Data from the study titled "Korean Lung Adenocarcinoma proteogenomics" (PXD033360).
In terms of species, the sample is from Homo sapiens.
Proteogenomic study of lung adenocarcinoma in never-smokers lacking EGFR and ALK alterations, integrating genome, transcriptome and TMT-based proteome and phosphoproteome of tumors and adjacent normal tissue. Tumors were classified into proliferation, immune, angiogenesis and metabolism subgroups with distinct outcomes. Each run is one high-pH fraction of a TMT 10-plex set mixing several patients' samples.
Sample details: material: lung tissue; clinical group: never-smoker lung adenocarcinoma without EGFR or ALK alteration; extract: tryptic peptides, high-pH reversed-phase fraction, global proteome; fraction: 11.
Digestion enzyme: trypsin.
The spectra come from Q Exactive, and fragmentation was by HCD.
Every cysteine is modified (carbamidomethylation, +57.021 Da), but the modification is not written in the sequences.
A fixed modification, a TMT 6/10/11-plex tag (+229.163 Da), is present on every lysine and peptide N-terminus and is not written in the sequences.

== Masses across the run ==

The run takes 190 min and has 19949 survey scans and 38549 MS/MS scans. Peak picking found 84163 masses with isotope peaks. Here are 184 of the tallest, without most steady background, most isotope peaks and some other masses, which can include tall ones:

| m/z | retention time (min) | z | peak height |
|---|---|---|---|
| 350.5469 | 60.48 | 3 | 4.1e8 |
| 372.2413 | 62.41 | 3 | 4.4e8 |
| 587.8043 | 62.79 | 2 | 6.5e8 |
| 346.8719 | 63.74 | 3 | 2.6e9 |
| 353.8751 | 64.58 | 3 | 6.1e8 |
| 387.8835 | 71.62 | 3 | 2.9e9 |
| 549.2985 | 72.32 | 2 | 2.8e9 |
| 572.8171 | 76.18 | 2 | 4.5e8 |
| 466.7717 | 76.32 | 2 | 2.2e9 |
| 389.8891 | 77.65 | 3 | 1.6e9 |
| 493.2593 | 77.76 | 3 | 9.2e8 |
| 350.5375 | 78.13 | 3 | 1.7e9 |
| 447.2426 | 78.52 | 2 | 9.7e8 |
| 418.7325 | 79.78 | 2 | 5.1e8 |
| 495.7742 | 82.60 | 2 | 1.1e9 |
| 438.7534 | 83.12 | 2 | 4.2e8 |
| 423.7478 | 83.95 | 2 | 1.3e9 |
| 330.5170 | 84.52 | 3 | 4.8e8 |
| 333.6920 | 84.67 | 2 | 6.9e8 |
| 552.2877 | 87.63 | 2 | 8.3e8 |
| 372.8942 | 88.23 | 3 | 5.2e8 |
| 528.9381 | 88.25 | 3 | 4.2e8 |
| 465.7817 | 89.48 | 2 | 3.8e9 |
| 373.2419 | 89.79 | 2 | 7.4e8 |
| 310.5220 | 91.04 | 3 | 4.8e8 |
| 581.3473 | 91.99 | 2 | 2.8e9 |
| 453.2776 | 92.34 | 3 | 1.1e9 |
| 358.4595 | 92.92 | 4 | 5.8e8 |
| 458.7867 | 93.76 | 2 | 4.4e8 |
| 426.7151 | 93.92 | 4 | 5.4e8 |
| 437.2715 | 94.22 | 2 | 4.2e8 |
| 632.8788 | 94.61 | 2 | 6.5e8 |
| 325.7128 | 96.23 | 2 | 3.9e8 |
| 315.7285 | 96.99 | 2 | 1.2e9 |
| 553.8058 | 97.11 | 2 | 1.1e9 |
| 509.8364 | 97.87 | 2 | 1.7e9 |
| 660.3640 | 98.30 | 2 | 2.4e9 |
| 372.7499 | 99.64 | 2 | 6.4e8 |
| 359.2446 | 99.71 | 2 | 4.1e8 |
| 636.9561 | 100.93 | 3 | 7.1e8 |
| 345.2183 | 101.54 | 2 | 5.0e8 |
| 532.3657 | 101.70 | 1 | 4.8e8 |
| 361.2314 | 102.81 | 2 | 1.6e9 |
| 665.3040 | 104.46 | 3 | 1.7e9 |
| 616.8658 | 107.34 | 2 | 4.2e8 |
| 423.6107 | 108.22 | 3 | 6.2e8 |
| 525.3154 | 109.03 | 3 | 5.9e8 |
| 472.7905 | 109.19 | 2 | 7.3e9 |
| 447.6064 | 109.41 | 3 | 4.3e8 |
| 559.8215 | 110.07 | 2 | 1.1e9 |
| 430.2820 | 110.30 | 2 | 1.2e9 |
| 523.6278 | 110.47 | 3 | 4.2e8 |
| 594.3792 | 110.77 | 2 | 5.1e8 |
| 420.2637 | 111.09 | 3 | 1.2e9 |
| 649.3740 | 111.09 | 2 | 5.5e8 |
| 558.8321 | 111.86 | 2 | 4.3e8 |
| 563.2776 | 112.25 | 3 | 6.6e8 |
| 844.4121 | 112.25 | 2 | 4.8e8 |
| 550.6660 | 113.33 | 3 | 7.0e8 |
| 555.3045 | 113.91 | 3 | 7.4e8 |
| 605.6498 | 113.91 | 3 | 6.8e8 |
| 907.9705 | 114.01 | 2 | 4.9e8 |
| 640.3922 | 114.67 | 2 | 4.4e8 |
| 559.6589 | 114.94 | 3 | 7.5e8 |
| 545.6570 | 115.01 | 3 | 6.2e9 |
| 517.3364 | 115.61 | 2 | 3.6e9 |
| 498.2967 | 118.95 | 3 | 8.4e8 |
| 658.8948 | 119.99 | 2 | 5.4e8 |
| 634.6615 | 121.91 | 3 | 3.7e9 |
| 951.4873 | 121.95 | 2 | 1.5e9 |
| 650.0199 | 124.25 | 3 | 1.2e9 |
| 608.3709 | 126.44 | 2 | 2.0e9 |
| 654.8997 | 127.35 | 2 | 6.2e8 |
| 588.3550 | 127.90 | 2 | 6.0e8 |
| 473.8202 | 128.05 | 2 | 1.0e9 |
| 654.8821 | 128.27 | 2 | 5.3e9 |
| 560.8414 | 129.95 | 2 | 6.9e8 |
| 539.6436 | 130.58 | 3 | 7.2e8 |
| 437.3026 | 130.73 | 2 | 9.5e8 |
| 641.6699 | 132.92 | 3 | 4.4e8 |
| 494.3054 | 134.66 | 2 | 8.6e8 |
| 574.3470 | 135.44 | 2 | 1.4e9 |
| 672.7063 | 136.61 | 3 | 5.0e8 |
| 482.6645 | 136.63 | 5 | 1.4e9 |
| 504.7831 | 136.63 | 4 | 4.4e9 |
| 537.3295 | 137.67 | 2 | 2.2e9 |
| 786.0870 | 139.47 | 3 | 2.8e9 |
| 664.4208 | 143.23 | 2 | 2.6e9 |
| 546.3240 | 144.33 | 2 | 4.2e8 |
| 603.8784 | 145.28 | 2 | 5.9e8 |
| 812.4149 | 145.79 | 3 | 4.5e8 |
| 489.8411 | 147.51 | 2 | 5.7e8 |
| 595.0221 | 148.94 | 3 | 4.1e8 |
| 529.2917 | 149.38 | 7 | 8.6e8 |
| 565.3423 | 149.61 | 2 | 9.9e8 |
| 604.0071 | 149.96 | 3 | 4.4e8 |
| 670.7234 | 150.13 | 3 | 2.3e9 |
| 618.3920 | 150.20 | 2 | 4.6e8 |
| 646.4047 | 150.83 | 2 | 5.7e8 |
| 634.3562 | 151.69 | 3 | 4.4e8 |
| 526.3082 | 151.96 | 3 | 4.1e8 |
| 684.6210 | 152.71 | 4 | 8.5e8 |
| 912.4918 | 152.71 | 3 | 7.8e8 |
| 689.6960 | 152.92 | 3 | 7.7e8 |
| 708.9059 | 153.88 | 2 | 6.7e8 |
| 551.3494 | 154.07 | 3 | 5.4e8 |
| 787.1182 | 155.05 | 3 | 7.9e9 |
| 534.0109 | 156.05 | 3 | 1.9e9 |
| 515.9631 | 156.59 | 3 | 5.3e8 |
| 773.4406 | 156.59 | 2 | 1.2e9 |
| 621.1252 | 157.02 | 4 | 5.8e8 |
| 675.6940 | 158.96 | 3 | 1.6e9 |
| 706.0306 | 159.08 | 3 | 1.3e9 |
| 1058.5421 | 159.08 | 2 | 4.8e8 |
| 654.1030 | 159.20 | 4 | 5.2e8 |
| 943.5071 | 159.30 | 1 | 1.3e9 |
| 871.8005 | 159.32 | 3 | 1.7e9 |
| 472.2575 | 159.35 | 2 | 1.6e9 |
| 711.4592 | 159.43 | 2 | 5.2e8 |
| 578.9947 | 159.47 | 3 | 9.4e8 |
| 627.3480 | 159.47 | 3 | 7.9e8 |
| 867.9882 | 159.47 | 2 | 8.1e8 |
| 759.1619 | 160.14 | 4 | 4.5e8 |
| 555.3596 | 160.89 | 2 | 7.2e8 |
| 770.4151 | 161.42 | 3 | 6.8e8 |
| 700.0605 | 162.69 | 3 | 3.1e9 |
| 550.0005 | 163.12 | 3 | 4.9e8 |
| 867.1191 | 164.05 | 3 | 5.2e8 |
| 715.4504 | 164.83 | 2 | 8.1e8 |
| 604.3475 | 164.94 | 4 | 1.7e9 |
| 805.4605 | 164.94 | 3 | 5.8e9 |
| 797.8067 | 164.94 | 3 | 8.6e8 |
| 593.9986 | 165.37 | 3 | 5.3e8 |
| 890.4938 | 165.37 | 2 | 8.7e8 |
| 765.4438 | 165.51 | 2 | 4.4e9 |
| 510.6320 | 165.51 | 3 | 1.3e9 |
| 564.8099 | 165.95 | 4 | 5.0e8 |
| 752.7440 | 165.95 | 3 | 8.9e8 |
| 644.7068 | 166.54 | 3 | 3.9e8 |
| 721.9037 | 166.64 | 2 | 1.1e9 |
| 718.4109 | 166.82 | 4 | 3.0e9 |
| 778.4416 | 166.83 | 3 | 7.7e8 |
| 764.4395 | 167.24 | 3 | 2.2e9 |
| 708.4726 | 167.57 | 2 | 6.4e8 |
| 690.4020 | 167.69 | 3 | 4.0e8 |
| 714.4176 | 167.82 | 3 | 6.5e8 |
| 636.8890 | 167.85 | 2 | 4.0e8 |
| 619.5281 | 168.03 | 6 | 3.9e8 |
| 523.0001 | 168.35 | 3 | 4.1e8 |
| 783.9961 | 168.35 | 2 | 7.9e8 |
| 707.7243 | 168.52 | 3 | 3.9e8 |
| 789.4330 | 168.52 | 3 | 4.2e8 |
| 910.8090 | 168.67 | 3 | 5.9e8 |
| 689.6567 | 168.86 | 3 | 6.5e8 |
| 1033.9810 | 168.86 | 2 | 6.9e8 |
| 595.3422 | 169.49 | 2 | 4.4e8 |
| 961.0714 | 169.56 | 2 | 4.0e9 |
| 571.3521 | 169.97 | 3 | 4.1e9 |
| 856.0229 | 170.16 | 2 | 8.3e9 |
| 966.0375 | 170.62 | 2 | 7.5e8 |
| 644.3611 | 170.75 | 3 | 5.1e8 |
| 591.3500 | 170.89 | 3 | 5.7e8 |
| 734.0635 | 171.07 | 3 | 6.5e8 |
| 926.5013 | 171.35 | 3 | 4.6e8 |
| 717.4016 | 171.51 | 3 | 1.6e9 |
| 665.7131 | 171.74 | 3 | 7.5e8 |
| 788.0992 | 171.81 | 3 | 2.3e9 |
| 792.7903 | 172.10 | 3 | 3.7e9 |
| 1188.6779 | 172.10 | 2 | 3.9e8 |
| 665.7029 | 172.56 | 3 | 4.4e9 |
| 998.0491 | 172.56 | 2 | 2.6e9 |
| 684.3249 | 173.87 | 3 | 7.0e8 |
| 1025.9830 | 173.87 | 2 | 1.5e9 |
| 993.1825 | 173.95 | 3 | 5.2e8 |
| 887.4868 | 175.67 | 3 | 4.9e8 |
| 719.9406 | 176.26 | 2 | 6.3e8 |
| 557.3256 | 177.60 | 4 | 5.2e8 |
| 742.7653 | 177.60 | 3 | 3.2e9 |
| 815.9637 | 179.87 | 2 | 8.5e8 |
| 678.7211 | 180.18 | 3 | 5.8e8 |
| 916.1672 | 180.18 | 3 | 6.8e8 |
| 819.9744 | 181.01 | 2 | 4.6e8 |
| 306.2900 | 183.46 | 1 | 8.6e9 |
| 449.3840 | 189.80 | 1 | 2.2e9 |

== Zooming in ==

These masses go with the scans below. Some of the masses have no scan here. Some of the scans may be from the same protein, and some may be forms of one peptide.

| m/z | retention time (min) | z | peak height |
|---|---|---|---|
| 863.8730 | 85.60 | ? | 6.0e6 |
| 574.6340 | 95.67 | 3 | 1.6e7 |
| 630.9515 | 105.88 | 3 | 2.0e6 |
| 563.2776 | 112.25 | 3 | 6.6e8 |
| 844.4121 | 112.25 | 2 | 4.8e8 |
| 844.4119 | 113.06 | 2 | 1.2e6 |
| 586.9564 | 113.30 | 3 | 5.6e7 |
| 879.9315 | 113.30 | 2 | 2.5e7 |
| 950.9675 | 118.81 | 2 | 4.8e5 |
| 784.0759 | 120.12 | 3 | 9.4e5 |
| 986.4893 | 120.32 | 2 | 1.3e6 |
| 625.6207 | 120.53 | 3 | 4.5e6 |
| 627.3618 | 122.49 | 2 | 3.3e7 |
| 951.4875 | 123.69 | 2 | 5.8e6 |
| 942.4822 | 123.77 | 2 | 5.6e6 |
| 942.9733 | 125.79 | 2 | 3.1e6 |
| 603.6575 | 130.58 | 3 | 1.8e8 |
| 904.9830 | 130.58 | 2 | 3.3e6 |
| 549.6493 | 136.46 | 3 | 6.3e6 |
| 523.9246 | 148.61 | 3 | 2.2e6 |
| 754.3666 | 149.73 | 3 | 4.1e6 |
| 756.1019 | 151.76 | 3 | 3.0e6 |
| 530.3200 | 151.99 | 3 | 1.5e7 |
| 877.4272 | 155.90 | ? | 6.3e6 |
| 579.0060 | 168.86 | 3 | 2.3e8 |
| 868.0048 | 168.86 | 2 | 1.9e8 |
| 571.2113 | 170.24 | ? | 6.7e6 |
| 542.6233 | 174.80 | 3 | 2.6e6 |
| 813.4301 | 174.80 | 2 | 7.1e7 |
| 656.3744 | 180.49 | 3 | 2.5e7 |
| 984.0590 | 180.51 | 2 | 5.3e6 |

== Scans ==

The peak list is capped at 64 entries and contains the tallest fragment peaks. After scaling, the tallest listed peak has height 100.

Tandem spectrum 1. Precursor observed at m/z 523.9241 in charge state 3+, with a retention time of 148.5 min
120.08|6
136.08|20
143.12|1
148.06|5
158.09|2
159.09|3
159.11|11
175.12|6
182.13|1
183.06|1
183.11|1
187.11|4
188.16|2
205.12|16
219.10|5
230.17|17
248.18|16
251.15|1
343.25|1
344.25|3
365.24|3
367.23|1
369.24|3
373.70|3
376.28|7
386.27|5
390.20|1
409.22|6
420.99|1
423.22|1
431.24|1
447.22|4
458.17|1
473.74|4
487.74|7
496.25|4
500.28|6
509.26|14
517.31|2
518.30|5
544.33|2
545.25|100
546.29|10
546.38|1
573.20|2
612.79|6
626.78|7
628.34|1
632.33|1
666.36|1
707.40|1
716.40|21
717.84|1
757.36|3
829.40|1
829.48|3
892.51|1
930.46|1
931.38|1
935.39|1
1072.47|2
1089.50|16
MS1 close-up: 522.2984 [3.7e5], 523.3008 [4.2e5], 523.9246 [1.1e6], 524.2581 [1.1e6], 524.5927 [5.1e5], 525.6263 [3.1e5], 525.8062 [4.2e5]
Top candidate: RMPCAEDYLSV
P(correct): 99%
Protein: Albumin (ALB, P02768)
Peak assignments:
mz,ion
545.25,b7++
136.08,immonium Y
230.17,cleaved tag
1089.50,b7+
205.12,y2+
487.74,b6++
626.78,b8++
500.28,b2-NH3+
386.27,b1+
187.11,y2-H2O+
757.36,b4-NH3+
1072.47,b7-NH3+
517.31,b2+
573.20,int. PCAED
423.22,b5++
717.84,b10-H2O++
458.17,int. PCAE

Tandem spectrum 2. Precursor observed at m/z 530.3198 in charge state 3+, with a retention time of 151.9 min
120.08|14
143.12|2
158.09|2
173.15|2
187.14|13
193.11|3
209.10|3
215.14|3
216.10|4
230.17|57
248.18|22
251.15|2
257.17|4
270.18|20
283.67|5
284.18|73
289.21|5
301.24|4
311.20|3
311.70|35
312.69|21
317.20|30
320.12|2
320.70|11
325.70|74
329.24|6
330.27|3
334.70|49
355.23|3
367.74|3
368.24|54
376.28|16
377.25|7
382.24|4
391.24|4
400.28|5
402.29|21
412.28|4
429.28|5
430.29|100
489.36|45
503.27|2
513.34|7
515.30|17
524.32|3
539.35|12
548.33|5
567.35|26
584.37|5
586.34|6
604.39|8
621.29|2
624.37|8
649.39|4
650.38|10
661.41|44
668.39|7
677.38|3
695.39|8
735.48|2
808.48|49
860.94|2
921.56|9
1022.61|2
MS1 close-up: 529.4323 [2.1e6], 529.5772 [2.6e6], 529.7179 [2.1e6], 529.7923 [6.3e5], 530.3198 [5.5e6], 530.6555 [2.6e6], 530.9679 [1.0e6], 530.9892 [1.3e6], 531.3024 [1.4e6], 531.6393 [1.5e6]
Top candidate: SLHTLFGDKL
P(correct): 99%
Protein: Albumin (ALB, P02768)
Peak assignments:
mz,ion
430.29,b2+
325.70,b4-H2O++
284.18,b3++
230.17,cleaved tag
334.70,b4++
808.48,y5+
489.36,y2+
661.41,y4+
317.20,b1+
567.35,b3+
402.29,a2+
120.08,immonium F
187.14,int. TL-CO
539.35,a3+
650.38,b4-H2O+
921.56,y6+
604.39,y3+
668.39,b4+
289.21,a1+
382.24,b5-H2O++
412.28,b2-H2O+
391.24,b5++
677.38,int. FGDK
215.14,int. TL
524.32,precursor-H2O+++
251.15,int. LH
1022.61,y7+
320.12,int. FGD

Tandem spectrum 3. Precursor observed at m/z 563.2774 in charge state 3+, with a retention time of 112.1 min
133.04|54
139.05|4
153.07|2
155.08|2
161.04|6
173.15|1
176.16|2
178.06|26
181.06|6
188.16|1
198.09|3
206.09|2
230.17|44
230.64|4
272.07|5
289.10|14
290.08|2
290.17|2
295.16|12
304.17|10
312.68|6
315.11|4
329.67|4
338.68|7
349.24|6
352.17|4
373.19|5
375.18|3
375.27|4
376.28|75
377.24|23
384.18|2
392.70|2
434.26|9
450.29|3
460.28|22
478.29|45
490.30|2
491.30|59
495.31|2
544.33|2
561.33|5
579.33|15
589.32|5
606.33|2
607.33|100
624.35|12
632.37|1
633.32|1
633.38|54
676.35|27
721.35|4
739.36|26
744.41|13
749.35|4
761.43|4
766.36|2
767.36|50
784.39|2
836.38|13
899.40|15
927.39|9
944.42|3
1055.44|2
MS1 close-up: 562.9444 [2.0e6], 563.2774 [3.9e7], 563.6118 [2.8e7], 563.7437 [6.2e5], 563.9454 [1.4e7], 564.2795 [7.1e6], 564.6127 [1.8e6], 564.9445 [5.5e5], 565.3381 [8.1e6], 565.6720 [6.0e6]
Top candidate: FTECCQAADK
P(correct): 99%
Protein: Albumin (ALB, P02768)
Peak assignments:
mz,ion
607.33,b3+
376.28,y1+
491.30,y2+
133.04,immonium C(cam)
633.38,y4+
767.36,b4+
478.29,b2+
230.17,cleaved tag
739.36,a4+
377.24,b1+
460.28,b2-H2O+
899.40,a5+
579.33,a3+
289.10,int. CQ
744.41,y5-NH3+
927.39,b5+
349.24,a1+
272.07,int. EC-H2O
589.32,b3-H2O+
761.43,y5+
749.35,b4-H2O+
450.29,a2+
290.08,int. EC
1055.44,b6+
544.33,y3-H2O+

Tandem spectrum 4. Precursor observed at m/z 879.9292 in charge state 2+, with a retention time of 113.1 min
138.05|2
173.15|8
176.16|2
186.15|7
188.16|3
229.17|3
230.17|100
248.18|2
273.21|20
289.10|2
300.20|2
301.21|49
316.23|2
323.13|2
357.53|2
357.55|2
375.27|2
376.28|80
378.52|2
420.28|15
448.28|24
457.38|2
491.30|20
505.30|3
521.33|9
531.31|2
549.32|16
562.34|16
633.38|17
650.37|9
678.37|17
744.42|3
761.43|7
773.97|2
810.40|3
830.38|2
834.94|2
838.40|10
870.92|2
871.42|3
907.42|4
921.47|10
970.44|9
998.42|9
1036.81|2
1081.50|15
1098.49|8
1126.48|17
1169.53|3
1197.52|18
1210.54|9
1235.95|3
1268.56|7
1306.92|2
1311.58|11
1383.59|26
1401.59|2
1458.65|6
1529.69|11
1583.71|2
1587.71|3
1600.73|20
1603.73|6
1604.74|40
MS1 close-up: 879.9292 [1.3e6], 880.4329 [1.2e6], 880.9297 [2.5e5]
Relative to scan 3, the neutral mass is about 71.03 Da heavier. The peaks in common include that scan's y1+, y2+, y4+ and y5+. Shifted by that mass: scan 3's b1+ to 448.28 (b2+ here), b2+ to 549.32 (b3+ here), b3+ to 678.37 (b4+ here), b4+ to 838.40 (b5+ here), b5+ to 998.42 (b6+ here).
Top candidate: AFTECCQAADK
P(correct): 99%
Protein: Albumin (ALB, P02768)
Peak assignments:
mz,ion
230.17,cleaved tag
376.28,y1+
301.21,b1+
1383.59,b10+
448.28,b2+
273.21,a1+
491.30,y2+
1197.52,b8+
633.38,y4+
678.37,b4+
1126.48,b7+
549.32,b3+
562.34,y3+
1081.50,y7+
420.28,a2+
1311.58,y9+
838.40,b5+
921.47,y6+
970.44,a6+
521.33,a3+
998.42,b6+
650.37,a4+
1210.54,y8+
1098.49,a7+
1268.56,b9+
761.43,y5+
1458.65,y10+
871.42,precursor-NH3++
744.42,y5-NH3+
1169.53,a8+
810.40,a5+
870.92,precursor-H2O++
531.31,b3-H2O+
289.10,int. CQ

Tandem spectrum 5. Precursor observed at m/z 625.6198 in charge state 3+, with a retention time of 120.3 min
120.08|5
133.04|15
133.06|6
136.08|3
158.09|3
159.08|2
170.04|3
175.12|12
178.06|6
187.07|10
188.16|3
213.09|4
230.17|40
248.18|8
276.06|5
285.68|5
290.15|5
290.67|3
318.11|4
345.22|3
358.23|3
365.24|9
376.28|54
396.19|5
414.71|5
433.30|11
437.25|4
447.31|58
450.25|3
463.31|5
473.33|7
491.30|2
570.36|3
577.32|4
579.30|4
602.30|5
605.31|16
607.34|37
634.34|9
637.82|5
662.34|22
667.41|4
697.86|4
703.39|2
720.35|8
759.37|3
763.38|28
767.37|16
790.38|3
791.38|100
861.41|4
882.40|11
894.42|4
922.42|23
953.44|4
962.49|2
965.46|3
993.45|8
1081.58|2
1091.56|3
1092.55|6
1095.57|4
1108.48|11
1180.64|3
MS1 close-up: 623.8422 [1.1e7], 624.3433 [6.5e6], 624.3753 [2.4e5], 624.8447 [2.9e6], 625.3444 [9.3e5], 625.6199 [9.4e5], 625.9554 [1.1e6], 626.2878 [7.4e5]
Top candidate: E(-18.01)TYGEMADCCAK
P(correct): 60%
Runners-up: ET(-18.01)YGEMADCCAK 25%
The fragments leave the site open.
Protein: Albumin (ALB, P02768)
Peak assignments (top candidate):
mz,ion
791.38,b5+
447.31,y2+
376.28,y1+
230.17,cleaved tag
607.34,y3+
763.38,a5+
922.42,b6+
662.34,b4+
605.31,b3+
767.37,y4+
133.04,immonium C(cam)
1108.48,b8+
882.40,y5+
187.07,int. GE
634.34,a4+
993.45,b7+
276.06,int. DC
318.11,int. GEM
894.42,a6+
577.32,a3+
953.44,y6+
965.46,a7+
136.08,immonium Y
159.08,int. GE-CO

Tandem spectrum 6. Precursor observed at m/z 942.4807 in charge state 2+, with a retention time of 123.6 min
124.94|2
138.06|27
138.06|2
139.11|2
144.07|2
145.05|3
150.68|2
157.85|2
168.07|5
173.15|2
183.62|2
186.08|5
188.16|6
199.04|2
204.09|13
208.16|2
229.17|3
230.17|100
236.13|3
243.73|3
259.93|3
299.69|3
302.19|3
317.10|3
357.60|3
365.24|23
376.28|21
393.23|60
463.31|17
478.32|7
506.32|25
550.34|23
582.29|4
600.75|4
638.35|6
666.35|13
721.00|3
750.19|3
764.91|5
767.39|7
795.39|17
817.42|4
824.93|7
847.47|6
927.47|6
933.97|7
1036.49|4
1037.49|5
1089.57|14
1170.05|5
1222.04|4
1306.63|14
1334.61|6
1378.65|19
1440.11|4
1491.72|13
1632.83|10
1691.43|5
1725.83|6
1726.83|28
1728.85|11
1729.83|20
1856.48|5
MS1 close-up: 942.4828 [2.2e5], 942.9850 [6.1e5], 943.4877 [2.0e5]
Top candidate: YICENQD(-18.01)SISSK
P(correct): 45%
Runners-up: YICENQDS(-18.01)ISSK 45%
The fragments leave the site open.
Protein: Albumin (ALB, P02768)
Peak assignments (top candidate):
mz,ion
230.17,cleaved tag
393.23,b1+
506.32,b2+
365.24,a1+
550.34,y3+
376.28,y1+
1378.65,y10+
463.31,y2+
795.39,b4+
1306.63,a9+
1089.57,y8+
666.35,b3+
1491.72,y11+
933.97,precursor-NH3++
478.32,a2+
767.39,a4+
638.35,a3+
1334.61,b9+
847.47,y6+
1037.49,b6+

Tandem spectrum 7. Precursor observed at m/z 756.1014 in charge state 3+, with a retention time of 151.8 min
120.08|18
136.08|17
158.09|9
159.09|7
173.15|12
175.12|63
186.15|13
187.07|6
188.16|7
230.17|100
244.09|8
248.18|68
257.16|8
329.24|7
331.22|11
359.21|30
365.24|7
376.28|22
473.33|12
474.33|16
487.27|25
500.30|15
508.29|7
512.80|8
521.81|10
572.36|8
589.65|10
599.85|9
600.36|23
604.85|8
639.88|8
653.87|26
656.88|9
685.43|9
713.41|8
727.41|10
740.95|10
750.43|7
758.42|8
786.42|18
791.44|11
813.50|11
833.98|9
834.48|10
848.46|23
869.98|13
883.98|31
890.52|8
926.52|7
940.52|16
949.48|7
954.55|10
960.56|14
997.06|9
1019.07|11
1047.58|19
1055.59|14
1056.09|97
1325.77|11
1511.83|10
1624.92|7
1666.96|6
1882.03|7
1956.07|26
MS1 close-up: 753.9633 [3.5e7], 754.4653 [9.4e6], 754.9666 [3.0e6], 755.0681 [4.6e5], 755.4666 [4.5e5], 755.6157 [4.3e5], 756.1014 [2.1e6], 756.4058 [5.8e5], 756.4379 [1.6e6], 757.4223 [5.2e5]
Top candidate: EQLGEYKFQNALLVR
P(correct): 99%
Protein: Albumin (ALB, P02768)
Peak assignments:
mz,ion
230.17,cleaved tag
175.12,y1+
883.98,b11++
359.21,b1+
653.87,b7++
487.27,b2+
848.46,b10++
600.36,b3+
120.08,immonium F
786.42,b5+
136.08,immonium Y
940.52,b12++
960.56,y8+
331.22,a1+
791.44,b9++
813.50,y7+
834.48,y12++ 13C
727.41,b8++
740.95,y10++
954.55,y14++
158.09,y1-NH3+
997.06,b13++
833.98,y12++
685.43,y6+
890.52,y13++
758.42,a5+
572.36,a3+
257.16,y2-NH3+
949.48,b6+
750.43,precursor-NH3+++
187.07,int. GE
1666.96,y12+

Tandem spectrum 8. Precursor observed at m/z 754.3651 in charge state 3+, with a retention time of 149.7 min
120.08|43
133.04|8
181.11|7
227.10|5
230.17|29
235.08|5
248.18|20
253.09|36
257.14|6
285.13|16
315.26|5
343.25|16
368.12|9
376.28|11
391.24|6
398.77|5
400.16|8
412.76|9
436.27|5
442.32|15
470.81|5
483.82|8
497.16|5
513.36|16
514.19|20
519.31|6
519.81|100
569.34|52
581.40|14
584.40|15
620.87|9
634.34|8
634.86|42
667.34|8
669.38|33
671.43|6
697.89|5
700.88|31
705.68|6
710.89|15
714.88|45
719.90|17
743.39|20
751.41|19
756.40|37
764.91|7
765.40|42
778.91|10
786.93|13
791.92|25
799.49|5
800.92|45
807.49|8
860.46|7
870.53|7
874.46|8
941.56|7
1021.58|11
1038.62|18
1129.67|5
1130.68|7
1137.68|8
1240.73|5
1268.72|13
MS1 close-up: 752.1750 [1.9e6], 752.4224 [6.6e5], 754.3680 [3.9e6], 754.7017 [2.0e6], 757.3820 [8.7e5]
Top candidate: LVRPEVDVMCTAFHDNE
P(correct): 99%
Protein: Albumin (ALB, P02768)
Peak assignments:
mz,ion
519.81,b7++
569.34,b8++
800.92,b12++
714.88,b10++
120.08,immonium F
765.40,b11++
634.86,b9++
756.40,b11-H2O++
253.09,int. HD
230.17,cleaved tag
791.92,b12-H2O++
514.19,y4+
1038.62,b7+
343.25,b1+
285.13,int. FH
442.32,b2+
581.40,b3-NH3+
1268.72,b9+
1021.58,b7-NH3+
412.76,b5++
133.04,immonium C(cam)
874.46,b13++
400.16,int. FHD
1137.68,b8+
807.49,b5-NH3+
257.14,int. FH-CO
1240.73,a9+
315.26,a1+
227.10,int. PE
497.16,y4-NH3+

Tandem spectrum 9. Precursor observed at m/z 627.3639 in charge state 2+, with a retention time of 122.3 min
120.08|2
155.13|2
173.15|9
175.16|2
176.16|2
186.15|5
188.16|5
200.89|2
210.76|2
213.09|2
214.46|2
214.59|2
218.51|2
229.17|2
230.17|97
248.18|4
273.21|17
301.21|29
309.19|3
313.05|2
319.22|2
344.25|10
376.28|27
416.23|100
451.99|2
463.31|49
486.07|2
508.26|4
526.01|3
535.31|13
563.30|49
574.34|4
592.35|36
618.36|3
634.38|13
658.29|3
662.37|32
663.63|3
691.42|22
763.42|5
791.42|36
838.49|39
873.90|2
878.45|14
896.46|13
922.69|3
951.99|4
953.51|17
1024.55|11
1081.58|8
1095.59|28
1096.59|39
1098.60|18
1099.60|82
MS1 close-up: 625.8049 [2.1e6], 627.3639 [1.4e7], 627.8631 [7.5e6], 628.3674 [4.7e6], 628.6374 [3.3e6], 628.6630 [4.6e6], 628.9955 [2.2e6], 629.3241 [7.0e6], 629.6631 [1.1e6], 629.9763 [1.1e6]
Top candidate: ADFVESK
P(correct): 90%
Protein: Albumin (ALB, P02768)
Peak assignments:
mz,ion
416.23,b2+
230.17,cleaved tag
463.31,y2+
563.30,b3+
838.49,y5+
592.35,y3+
791.42,b5+
662.37,b4+
301.21,b1+
376.28,y1+
691.42,y4+
273.21,a1+
953.51,y6+
878.45,b6+
634.38,a4+
535.31,a3+
763.42,a5+
574.34,y3-H2O+
618.36,precursor-H2O++
120.08,immonium F

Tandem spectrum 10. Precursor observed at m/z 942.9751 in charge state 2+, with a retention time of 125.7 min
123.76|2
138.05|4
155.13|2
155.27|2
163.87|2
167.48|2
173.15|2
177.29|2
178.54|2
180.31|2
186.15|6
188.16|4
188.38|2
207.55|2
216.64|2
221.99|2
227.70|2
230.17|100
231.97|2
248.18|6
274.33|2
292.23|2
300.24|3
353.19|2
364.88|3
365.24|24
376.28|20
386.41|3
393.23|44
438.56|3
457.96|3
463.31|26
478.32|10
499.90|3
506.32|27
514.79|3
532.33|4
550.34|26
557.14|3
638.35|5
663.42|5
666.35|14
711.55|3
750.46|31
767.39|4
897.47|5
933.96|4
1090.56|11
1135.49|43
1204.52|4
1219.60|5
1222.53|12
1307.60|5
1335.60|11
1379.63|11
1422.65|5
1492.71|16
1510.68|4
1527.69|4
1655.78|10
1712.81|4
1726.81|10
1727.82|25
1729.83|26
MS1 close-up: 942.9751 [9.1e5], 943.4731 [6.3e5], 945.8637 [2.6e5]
Top candidate: YICENQ(-17.03)DSISSK
P(correct): 45%
Runners-up: YICEN(-17.03)QDSISSK 30%
The fragments leave the site open.
Protein: Albumin (ALB, P02768), if the peptide is right
Peak assignments (top candidate):
mz,ion
230.17,cleaved tag
393.23,b1+
1135.49,b7+
750.46,y5+
506.32,b2+
550.34,y3+
463.31,y2+
365.24,a1+
376.28,y1+
1492.71,y11+
666.35,b3+
1222.53,b8+
1379.63,y10+
1090.56,y8+
478.32,a2+
663.42,y4+
1219.60,y9+
638.35,a3+
1422.65,b10+
1204.52,b8-H2O+
532.33,y3-H2O+

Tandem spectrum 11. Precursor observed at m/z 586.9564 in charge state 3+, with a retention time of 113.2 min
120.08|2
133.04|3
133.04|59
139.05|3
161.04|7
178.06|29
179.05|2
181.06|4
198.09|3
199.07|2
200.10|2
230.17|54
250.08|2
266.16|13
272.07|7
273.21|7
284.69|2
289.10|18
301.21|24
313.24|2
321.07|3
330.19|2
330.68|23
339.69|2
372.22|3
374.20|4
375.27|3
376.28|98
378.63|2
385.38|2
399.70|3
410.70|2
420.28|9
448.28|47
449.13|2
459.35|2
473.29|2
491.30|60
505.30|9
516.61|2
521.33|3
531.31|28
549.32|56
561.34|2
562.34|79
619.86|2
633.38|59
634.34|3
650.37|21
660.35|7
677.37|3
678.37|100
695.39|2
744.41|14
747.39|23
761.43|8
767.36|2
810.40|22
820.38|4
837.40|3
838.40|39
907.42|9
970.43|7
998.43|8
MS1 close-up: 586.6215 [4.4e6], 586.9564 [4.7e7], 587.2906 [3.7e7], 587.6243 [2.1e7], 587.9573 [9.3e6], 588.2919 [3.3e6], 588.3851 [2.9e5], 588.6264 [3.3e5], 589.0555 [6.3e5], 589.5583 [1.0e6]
The same neutral mass as scan 4, in a different charge state and at about the same time. Recurring here: scan 4's b4+, b5+, b6+, y1+, y2+, y3+, y4+ and y5+.
Top candidate: AFTECCQAADK
P(correct): 99%
Protein: Albumin (ALB, P02768)
Peak assignments:
mz,ion
678.37,b4+
376.28,y1+
562.34,y3+
491.30,y2+
633.38,y4+
133.04,immonium C(cam)
549.32,b3+
230.17,cleaved tag
448.28,b2+
838.40,b5+
531.31,b3-H2O+
301.21,b1+
810.40,a5+
650.37,a4+
289.10,int. CQ
744.41,y5-NH3+
420.28,a2+
998.43,b6+
761.43,y5+
970.43,a6+
273.21,a1+
660.35,b4-H2O+
820.38,b5-H2O+
521.33,a3+
372.22,y5-H2O++
321.07,int. CC
449.13,int. CCQ
200.10,int. QA
473.29,y2-H2O+
120.08,immonium F

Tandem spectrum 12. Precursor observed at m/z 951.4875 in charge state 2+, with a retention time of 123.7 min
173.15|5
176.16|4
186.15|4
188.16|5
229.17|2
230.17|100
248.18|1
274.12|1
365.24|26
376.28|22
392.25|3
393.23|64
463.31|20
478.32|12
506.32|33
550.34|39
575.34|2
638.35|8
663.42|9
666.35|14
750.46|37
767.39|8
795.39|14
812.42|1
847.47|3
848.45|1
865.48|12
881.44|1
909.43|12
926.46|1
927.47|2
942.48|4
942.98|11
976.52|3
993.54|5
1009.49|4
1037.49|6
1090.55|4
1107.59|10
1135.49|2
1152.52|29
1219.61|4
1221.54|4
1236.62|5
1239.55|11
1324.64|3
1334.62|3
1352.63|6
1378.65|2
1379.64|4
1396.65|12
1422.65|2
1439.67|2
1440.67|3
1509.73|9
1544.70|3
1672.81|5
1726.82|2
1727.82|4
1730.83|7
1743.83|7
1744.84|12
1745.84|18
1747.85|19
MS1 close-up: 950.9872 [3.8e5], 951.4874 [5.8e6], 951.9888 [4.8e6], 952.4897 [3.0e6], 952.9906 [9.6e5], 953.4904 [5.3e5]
Top candidate: YICENQDSISSK
P(correct): 99%
Protein: Albumin (ALB, P02768)
Peak assignments:
mz,ion
230.17,cleaved tag
393.23,b1+
550.34,y3+
750.46,y5+
506.32,b2+
1152.52,b7+
365.24,a1+
376.28,y1+
463.31,y2+
666.35,b3+
795.39,b4+
909.43,b5+
478.32,a2+
1396.65,y10+
865.48,y6+
942.98,precursor-NH3++
1239.55,b8+
1107.59,y8+
663.42,y4+
1509.73,y11+
638.35,a3+
767.39,a4+
1037.49,b6+
1352.63,b9+
993.54,y7+
1236.62,y9+
1221.54,b8-H2O+
1379.64,y10-NH3+
1090.55,y8-NH3+
942.48,precursor-H2O++
1009.49,a6+
1219.61,y9-NH3+
1324.64,a9+
1334.62,b9-H2O+
976.52,y7-NH3+
847.47,y6-H2O+
1422.65,b10-NH3+
1378.65,y10-H2O+
1439.67,b10+
1135.49,b7-NH3+
881.44,a5+
848.45,y6-NH3+
274.12,int. IC

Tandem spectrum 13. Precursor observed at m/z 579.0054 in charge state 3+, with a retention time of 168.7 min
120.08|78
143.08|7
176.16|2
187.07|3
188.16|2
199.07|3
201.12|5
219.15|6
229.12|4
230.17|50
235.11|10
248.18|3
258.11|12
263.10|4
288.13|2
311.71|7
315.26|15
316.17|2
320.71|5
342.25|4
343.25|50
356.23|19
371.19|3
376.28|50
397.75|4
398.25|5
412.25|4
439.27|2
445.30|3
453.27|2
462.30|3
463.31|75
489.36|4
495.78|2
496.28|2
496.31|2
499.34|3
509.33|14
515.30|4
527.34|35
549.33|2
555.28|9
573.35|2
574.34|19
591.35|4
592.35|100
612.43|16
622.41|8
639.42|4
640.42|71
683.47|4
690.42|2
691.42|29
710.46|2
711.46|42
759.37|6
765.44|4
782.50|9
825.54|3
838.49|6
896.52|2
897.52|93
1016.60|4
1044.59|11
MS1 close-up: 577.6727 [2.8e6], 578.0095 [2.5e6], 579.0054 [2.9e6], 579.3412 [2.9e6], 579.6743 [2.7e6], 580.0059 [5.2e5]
Against scan 9, this peptide measures about 481.28 Da heavier. Recurring here: scan 9's y1+, y2+, y3+, y4+ and y5+. Moved by the same mass: scan 9's b1+ to 782.50 (b6+ here), b2+ to 897.52 (b7+ here), b3+ to 1044.59 (b8+ here).
Top candidate: LPSLAADFVESK
P(correct): 99%
Protein: Albumin (ALB, P02768)
Peak assignments:
mz,ion
592.35,y3+
897.52,b7+
120.08,immonium F
463.31,y2+
640.42,b4+
230.17,cleaved tag
343.25,b1+
376.28,y1+
711.46,b5+
527.34,b3+
691.42,y4+
574.34,y3-H2O+
612.43,a4+
315.26,a1+
509.33,b3-H2O+
258.11,int. AAD
1044.59,b8+
235.11,int. DF-CO
555.28,int. PSLAAD
782.50,b6+
622.41,b4-H2O+
143.08,int. AA
838.49,y5+
201.12,int. SL
263.10,int. DF
229.12,int. VE
683.47,a5+
1016.60,a8+
445.30,y2-H2O+
371.19,int. LAAD
187.07,int. AD
499.34,a3+

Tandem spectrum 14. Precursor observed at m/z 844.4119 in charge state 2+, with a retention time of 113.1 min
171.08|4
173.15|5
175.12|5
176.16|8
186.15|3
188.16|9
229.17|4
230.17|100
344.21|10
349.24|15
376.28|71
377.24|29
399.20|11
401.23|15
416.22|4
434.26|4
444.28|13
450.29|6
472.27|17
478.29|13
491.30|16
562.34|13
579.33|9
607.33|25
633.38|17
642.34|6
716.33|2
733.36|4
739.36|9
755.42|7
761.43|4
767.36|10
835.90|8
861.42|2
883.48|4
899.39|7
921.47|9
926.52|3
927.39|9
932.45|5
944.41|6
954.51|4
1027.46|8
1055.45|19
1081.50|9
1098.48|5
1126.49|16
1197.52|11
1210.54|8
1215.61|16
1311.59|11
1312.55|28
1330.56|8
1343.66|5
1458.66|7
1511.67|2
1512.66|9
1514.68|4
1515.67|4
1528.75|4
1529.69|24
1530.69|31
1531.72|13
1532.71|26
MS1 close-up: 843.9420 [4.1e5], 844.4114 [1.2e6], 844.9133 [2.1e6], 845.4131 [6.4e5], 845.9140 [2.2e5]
Same neutral mass as scan 3, at another charge. Recurring here: scan 3's b3+, b4+, b5+, b6+, y1+, y2+, y4+ and y5+.
Top candidate: FTECCQAADK
P(correct): 99%
Protein: Albumin (ALB, P02768)
Peak assignments:
mz,ion
230.17,cleaved tag
376.28,y1+
377.24,b1+
1312.55,b9+
607.33,b3+
1055.45,b6+
633.38,y4+
491.30,y2+
1126.49,b7+
349.24,a1+
478.29,b2+
562.34,y3+
1311.59,y9+
1197.52,b8+
767.36,b4+
1081.50,y7+
921.47,y6+
739.36,a4+
927.39,b5+
579.33,a3+
1210.54,y8+
835.90,precursor-NH3++
1027.46,a6+
899.39,a5+
450.29,a2+
1098.48,a7+
761.43,y5+

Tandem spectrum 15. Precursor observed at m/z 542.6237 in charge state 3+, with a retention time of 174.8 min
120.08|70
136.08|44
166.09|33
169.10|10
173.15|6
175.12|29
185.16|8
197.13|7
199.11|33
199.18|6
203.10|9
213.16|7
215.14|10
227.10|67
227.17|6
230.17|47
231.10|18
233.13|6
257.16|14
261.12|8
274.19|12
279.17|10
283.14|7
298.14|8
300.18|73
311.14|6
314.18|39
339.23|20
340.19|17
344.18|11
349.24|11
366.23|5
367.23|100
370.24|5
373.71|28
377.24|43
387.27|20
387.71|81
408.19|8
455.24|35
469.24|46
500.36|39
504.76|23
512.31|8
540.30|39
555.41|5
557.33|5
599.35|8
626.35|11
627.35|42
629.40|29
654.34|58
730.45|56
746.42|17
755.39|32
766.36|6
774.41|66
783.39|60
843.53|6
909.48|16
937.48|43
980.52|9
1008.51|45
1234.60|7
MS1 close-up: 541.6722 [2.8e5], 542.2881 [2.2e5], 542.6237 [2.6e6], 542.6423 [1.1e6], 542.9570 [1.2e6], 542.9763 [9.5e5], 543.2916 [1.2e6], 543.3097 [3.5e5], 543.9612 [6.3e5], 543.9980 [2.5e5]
Top candidate: HPYFYAPELLF
P(correct): 99%
Protein: Albumin (ALB, P02768)
Peak assignments:
mz,ion
367.23,b1+
387.71,b4++
120.08,immonium F
227.10,int. PE
774.41,b4+
230.17,cleaved tag
469.24,b5++
1008.51,b6+
136.08,immonium Y
937.48,b5+
627.35,b3+
314.18,b3++
199.11,int. PE-CO
166.09,y1+
504.76,b6++
339.23,a1+
746.42,a4+
340.19,int. PEL
909.48,a5+
279.17,y2+
169.10,int. AP
980.52,a6+
408.19,int. PYF
261.12,int. PY
298.14,int. APE
599.35,a3+
283.14,int. YF-CO
1234.60,b8+
311.14,int. YF
199.18,int. LL-CO
233.13,int. PY-CO
227.17,int. LL

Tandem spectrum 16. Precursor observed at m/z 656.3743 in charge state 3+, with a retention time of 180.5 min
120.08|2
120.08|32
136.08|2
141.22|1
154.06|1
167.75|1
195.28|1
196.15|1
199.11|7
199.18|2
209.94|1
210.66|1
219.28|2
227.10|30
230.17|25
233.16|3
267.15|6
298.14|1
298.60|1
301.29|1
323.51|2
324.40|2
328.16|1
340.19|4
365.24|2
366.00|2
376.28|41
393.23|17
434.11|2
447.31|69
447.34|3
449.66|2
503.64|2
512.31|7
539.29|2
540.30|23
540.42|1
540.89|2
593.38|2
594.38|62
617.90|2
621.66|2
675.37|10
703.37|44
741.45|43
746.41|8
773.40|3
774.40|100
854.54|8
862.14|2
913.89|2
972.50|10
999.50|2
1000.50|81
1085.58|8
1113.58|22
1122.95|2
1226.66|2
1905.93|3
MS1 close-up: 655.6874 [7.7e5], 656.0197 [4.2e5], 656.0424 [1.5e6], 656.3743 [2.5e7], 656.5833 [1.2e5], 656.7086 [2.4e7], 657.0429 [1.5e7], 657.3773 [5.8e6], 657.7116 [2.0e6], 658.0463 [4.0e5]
Top candidate: YFYAPELLFFAK
P(correct): 99%
Protein: Albumin (ALB, P02768)
Peak assignments:
mz,ion
774.40,b4+
1000.50,b6+
447.31,y2+
594.38,y3+
703.37,b3+
741.45,y4+
376.28,y1+
120.08,immonium F
227.10,int. PE
230.17,cleaved tag
540.30,b2+
1113.58,b7+
393.23,b1+
675.37,a3+
972.50,a6+
746.41,a4+
1085.58,a7+
854.54,y5+
512.31,a2+
199.11,int. PE-CO
340.19,int. PEL
136.08,immonium Y
365.24,a1+
1226.66,b8+
298.14,int. APE

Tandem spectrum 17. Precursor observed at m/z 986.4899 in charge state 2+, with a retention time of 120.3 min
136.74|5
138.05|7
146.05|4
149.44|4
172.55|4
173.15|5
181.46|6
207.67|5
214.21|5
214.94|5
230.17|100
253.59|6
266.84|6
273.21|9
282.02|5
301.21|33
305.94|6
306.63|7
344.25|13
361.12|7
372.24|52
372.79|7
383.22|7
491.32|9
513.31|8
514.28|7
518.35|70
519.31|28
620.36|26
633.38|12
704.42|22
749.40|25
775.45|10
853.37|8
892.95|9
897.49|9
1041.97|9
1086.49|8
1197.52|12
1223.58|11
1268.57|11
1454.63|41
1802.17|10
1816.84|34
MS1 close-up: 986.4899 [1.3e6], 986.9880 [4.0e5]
Against scan 11, this peptide measures about 213.12 Da heavier. The peaks in common include scan 11's b1+. Moved by the same mass: that scan's y2+ to 704.42 (y5+ here), y3+ to 775.45 (y6+ here).
Top candidate: AAFTECCQAADKAA
P(correct): 99%
Protein: Albumin (ALB, P02768)
Peak assignments:
mz,ion
230.17,cleaved tag
518.35,y3+
372.24,b2+
1454.63,b11+
301.21,b1+
519.31,b3+
620.36,b4+
749.40,b5+
704.42,y5+
344.25,a2+
633.38,y4+
1197.52,b8+
1268.57,b9+
1223.58,y9+
775.45,y6+
273.21,a1+
491.32,a3+

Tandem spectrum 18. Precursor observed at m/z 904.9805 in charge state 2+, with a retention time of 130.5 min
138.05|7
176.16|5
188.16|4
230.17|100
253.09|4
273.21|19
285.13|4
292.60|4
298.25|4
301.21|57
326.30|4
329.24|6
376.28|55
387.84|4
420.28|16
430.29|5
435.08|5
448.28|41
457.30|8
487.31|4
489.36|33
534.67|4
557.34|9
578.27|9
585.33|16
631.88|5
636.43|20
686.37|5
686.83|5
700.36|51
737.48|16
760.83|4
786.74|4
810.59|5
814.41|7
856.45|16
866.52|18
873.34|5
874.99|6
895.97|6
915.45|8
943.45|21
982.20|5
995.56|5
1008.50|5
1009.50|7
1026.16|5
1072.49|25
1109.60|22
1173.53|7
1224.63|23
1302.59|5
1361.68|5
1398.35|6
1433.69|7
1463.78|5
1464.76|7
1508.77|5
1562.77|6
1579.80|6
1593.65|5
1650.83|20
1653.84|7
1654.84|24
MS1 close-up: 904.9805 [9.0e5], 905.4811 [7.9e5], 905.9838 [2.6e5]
Top candidate: AFHDNEETFLK
P(correct): 99%
Protein: Albumin (ALB, P02768)
Peak assignments:
mz,ion
230.17,cleaved tag
301.21,b1+
376.28,y1+
700.36,b4+
448.28,b2+
489.36,y2+
1072.49,b7+
1224.63,y8+
1109.60,y7+
943.45,b6+
636.43,y3+
273.21,a1+
866.52,y5+
737.48,y4+
585.33,b3+
420.28,a2+
578.27,b8-H2O++
557.34,a3+
915.45,a6+
1433.69,b10+
814.41,b5+
1173.53,b8+
1508.77,y10+
995.56,y6+
1302.59,b9-H2O+
285.13,int. FH
253.09,int. HD

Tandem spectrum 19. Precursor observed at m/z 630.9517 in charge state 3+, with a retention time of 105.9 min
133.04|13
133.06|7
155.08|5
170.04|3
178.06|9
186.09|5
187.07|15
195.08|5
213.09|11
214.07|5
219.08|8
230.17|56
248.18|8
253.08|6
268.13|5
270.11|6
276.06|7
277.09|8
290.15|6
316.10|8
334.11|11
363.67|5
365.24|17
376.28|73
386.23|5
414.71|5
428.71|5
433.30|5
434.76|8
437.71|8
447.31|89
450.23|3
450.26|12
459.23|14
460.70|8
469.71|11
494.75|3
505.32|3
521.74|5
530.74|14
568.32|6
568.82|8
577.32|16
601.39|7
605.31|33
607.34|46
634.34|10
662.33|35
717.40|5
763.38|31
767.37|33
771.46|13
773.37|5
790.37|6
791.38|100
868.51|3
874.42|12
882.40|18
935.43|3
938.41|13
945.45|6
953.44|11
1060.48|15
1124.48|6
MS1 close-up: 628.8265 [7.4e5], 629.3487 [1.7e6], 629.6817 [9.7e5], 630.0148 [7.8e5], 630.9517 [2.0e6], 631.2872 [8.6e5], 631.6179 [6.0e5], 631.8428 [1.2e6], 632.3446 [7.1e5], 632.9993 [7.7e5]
Top candidate: E(-18.01)TYGEM(+15.99)ADCCAK
P(correct): 60%
Runners-up: ET(-18.01)YGEM(+15.99)ADCCAK 25%
The fragments leave the site open.
Protein: Albumin (ALB, P02768)
Peak assignments (top candidate):
mz,ion
791.38,b5+
447.31,y2+
376.28,y1+
230.17,cleaved tag
607.34,y3+
662.33,b4+
767.37,y4+
605.31,b3+
763.38,a5+
882.40,y5+
577.32,a3+
187.07,int. GE
1060.48,b8-CH4SO+
133.04,immonium C(cam)
938.41,b6+
874.42,b6-CH4SO+
953.44,y6+
334.11,int. GEM(+15.99)
634.34,a4+
219.08,int. M(+15.99)A
277.09,int. EM(+15.99)
316.10,int. GEM(+15.99)-H2O
276.06,int. DC
945.45,b7-CH4SO+
1124.48,b8+
773.37,b5-H2O+
935.43,y6-H2O+

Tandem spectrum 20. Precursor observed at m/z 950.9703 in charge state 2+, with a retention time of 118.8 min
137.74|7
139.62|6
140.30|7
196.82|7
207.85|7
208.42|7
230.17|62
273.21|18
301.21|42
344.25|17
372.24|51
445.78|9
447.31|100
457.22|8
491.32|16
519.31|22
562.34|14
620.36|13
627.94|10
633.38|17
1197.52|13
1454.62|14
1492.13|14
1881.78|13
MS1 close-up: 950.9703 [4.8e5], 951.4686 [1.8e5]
Relative to scan 17, the neutral mass is about 71.04 Da lighter. Recurring here: that scan's b1+, b2+, b3+, b4+, b8+ and b11+. Shifted by that mass: that scan's y3+ to 447.31 (y2+ here), y4+ to 562.34 (y3+ here), y5+ to 633.38 (y4+ here).
Top candidate: AAFTECCQAADKA
P(correct): 99%
Protein: Albumin (ALB, P02768)
Peak assignments:
mz,ion
447.31,y2+
230.17,cleaved tag
372.24,b2+
301.21,b1+
519.31,b3+
273.21,a1+
633.38,y4+
344.25,a2+
491.32,a3+
1454.62,b11+
562.34,y3+
1197.52,b8+
620.36,b4+

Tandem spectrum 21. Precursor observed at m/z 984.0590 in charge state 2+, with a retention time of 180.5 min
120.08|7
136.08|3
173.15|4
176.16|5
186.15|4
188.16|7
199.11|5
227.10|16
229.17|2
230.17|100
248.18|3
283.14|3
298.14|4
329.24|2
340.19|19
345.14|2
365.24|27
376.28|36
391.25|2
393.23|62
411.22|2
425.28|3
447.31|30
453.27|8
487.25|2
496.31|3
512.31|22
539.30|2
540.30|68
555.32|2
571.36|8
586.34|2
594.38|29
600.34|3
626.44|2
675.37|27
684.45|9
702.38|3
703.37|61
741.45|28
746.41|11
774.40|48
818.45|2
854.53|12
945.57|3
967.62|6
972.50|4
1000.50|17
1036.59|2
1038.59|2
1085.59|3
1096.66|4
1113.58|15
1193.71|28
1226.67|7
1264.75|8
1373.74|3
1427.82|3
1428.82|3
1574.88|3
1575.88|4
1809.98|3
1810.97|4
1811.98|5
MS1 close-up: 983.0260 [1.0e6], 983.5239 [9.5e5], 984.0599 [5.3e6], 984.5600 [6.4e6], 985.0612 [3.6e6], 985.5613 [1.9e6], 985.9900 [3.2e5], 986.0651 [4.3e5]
The same neutral mass as scan 16, in a different charge state and at about the same time. Recurring here: that scan's b6+, b7+, b8+, y1+, y2+, y3+, y4+ and y5+.
Top candidate: YFYAPELLFFAK
P(correct): 99%
Protein: Albumin (ALB, P02768)
Peak assignments:
mz,ion
230.17,cleaved tag
540.30,b2+
393.23,b1+
703.37,b3+
774.40,b4+
376.28,y1+
447.31,y2+
594.38,y3+
741.45,y4+
1193.71,y8+
675.37,a3+
365.24,a1+
512.31,a2+
340.19,int. PEL
1000.50,b6+
227.10,int. PE
1113.58,b7+
854.53,y5+
746.41,a4+
453.27,int. PELL
1264.75,y9+
120.08,immonium F
1226.67,b8+
967.62,y6+
199.11,int. PE-CO
298.14,int. APE
1575.88,y11+ 13C
1096.66,y7+
972.50,a6+
1085.59,a7+
1373.74,b9+
600.34,int. PELLF
1574.88,y11+
1428.82,y10+ 13C
1427.82,y10+
136.08,immonium Y
411.22,int. APEL

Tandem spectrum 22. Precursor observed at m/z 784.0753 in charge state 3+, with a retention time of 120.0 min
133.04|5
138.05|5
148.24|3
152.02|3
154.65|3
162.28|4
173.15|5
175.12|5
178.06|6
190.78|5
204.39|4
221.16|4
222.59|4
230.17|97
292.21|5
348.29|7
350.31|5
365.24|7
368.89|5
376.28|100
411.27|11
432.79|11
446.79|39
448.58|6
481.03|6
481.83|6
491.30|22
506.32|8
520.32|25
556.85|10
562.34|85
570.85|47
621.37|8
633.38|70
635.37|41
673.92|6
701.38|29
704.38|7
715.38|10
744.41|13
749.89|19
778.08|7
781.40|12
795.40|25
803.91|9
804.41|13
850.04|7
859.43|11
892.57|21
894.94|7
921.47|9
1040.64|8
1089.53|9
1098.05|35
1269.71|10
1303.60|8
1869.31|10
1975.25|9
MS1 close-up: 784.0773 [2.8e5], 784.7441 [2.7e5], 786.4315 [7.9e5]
Relative to scan 11, the neutral mass is about 591.36 Da heavier. Recurring here: that scan's y1+, y2+, y3+ and y4+. Moved by the same mass: scan 11's b1+ to 892.57 (b4+ here), b4+ to 1269.71 (b7+ here).
Top candidate: YKAAFTECCQAADK
P(correct): 99%
Protein: Albumin (ALB, P02768)
Peak assignments:
mz,ion
376.28,y1+
230.17,cleaved tag
562.34,y3+
633.38,y4+
570.85,b6++
635.37,b7++
446.79,b4++
520.32,b5++
795.40,b9++
491.30,y2+
892.57,b4+
744.41,y5-NH3+
859.43,b10++
411.27,b3++
1269.71,b7+
715.38,b8++
921.47,y6+
365.24,a1+
778.08,precursor-H2O+++
894.94,b11++
133.04,immonium C(cam)

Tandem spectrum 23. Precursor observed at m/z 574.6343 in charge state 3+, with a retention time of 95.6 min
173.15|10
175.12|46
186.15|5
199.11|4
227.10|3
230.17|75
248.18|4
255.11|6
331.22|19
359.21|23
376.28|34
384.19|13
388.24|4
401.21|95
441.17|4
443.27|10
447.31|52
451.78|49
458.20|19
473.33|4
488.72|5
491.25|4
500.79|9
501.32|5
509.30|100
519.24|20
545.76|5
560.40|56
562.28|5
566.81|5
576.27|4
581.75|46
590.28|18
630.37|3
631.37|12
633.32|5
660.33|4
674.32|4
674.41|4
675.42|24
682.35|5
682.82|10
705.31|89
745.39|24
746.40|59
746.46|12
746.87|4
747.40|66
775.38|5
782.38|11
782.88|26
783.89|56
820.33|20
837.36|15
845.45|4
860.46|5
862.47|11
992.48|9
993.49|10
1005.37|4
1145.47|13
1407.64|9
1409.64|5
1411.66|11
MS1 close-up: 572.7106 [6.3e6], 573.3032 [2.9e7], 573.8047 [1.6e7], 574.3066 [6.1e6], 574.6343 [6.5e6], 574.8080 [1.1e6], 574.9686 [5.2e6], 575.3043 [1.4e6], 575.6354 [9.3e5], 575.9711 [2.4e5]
Top candidate: ECADDRADLAK
P(correct): 99%
Protein: Albumin (ALB, P02768)
Peak assignments:
mz,ion
509.30,y7++
705.31,b4+
230.17,cleaved tag
560.40,y3+
447.31,y2+
451.78,y6++
581.75,b8++
376.28,y1+
675.42,y4+
359.21,b1+
820.33,b5+
519.24,b2+
331.22,a1+
458.20,int. ADDR
590.28,b3+
1145.47,b8-NH3+
746.46,y5+
443.27,y6-NH3++
500.79,y7-NH3++
488.72,b6++
682.35,y10++
562.28,a3+
566.81,y8++
491.25,a2+

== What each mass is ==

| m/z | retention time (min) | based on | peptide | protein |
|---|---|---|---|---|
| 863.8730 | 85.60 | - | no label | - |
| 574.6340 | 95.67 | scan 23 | ECADDRADLAK | ALB |
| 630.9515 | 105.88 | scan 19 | E(-18.01)TYGEM(+15.99)ADCCAK (site uncertain) | ALB |
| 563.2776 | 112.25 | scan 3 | FTECCQAADK | ALB |
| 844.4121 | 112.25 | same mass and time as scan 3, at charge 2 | FTECCQAADK | ALB |
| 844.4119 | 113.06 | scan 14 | FTECCQAADK | ALB |
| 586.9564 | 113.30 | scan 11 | AFTECCQAADK | ALB |
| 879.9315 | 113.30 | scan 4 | AFTECCQAADK | ALB |
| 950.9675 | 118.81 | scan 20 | AAFTECCQAADKA | ALB |
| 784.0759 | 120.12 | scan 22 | YKAAFTECCQAADK | ALB |
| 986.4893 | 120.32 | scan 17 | AAFTECCQAADKAA | ALB |
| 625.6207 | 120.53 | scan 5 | E(-18.01)TYGEMADCCAK (site uncertain) | ALB |
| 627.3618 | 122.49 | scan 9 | ADFVESK | ALB |
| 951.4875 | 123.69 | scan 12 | YICENQDSISSK | ALB |
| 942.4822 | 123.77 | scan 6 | YICENQD(-18.01)SISSK (site uncertain) | ALB |
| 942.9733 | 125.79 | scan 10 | YICENQ(-17.03)DSISSK (only a guess) | ALB, if the peptide is right |
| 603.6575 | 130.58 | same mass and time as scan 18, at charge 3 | AFHDNEETFLK | ALB |
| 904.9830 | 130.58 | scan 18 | AFHDNEETFLK | ALB |
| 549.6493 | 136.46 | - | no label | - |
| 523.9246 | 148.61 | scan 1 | RMPCAEDYLSV | ALB |
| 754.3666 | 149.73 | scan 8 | LVRPEVDVMCTAFHDNE | ALB |
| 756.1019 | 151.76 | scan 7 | EQLGEYKFQNALLVR | ALB |
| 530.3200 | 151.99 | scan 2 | SLHTLFGDKL | ALB |
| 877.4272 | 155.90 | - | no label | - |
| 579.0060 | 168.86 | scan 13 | LPSLAADFVESK | ALB |
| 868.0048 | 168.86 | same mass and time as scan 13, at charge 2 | LPSLAADFVESK | ALB |
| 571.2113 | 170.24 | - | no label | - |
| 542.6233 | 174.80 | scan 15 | HPYFYAPELLF | ALB |
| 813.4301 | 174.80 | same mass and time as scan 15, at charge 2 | HPYFYAPELLF | ALB |
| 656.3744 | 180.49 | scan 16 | YFYAPELLFFAK | ALB |
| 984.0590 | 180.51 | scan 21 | YFYAPELLFFAK | ALB |

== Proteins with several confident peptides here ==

- Scans 1, 2, 3, 4, 5, 6, 7, 8, 9, 11, 12, 13, 14, 15, 16, 17, 18, 19, 20, 21, 22 and 23: 17 peptides of Albumin (ALB, P02768). These scans cover residues 89-98, 106-117, 139-160, 170-183, 185-200, 276-298, 326-337, 420-434 and 469-479 of its 609 residues. Scan 10 may belong here too.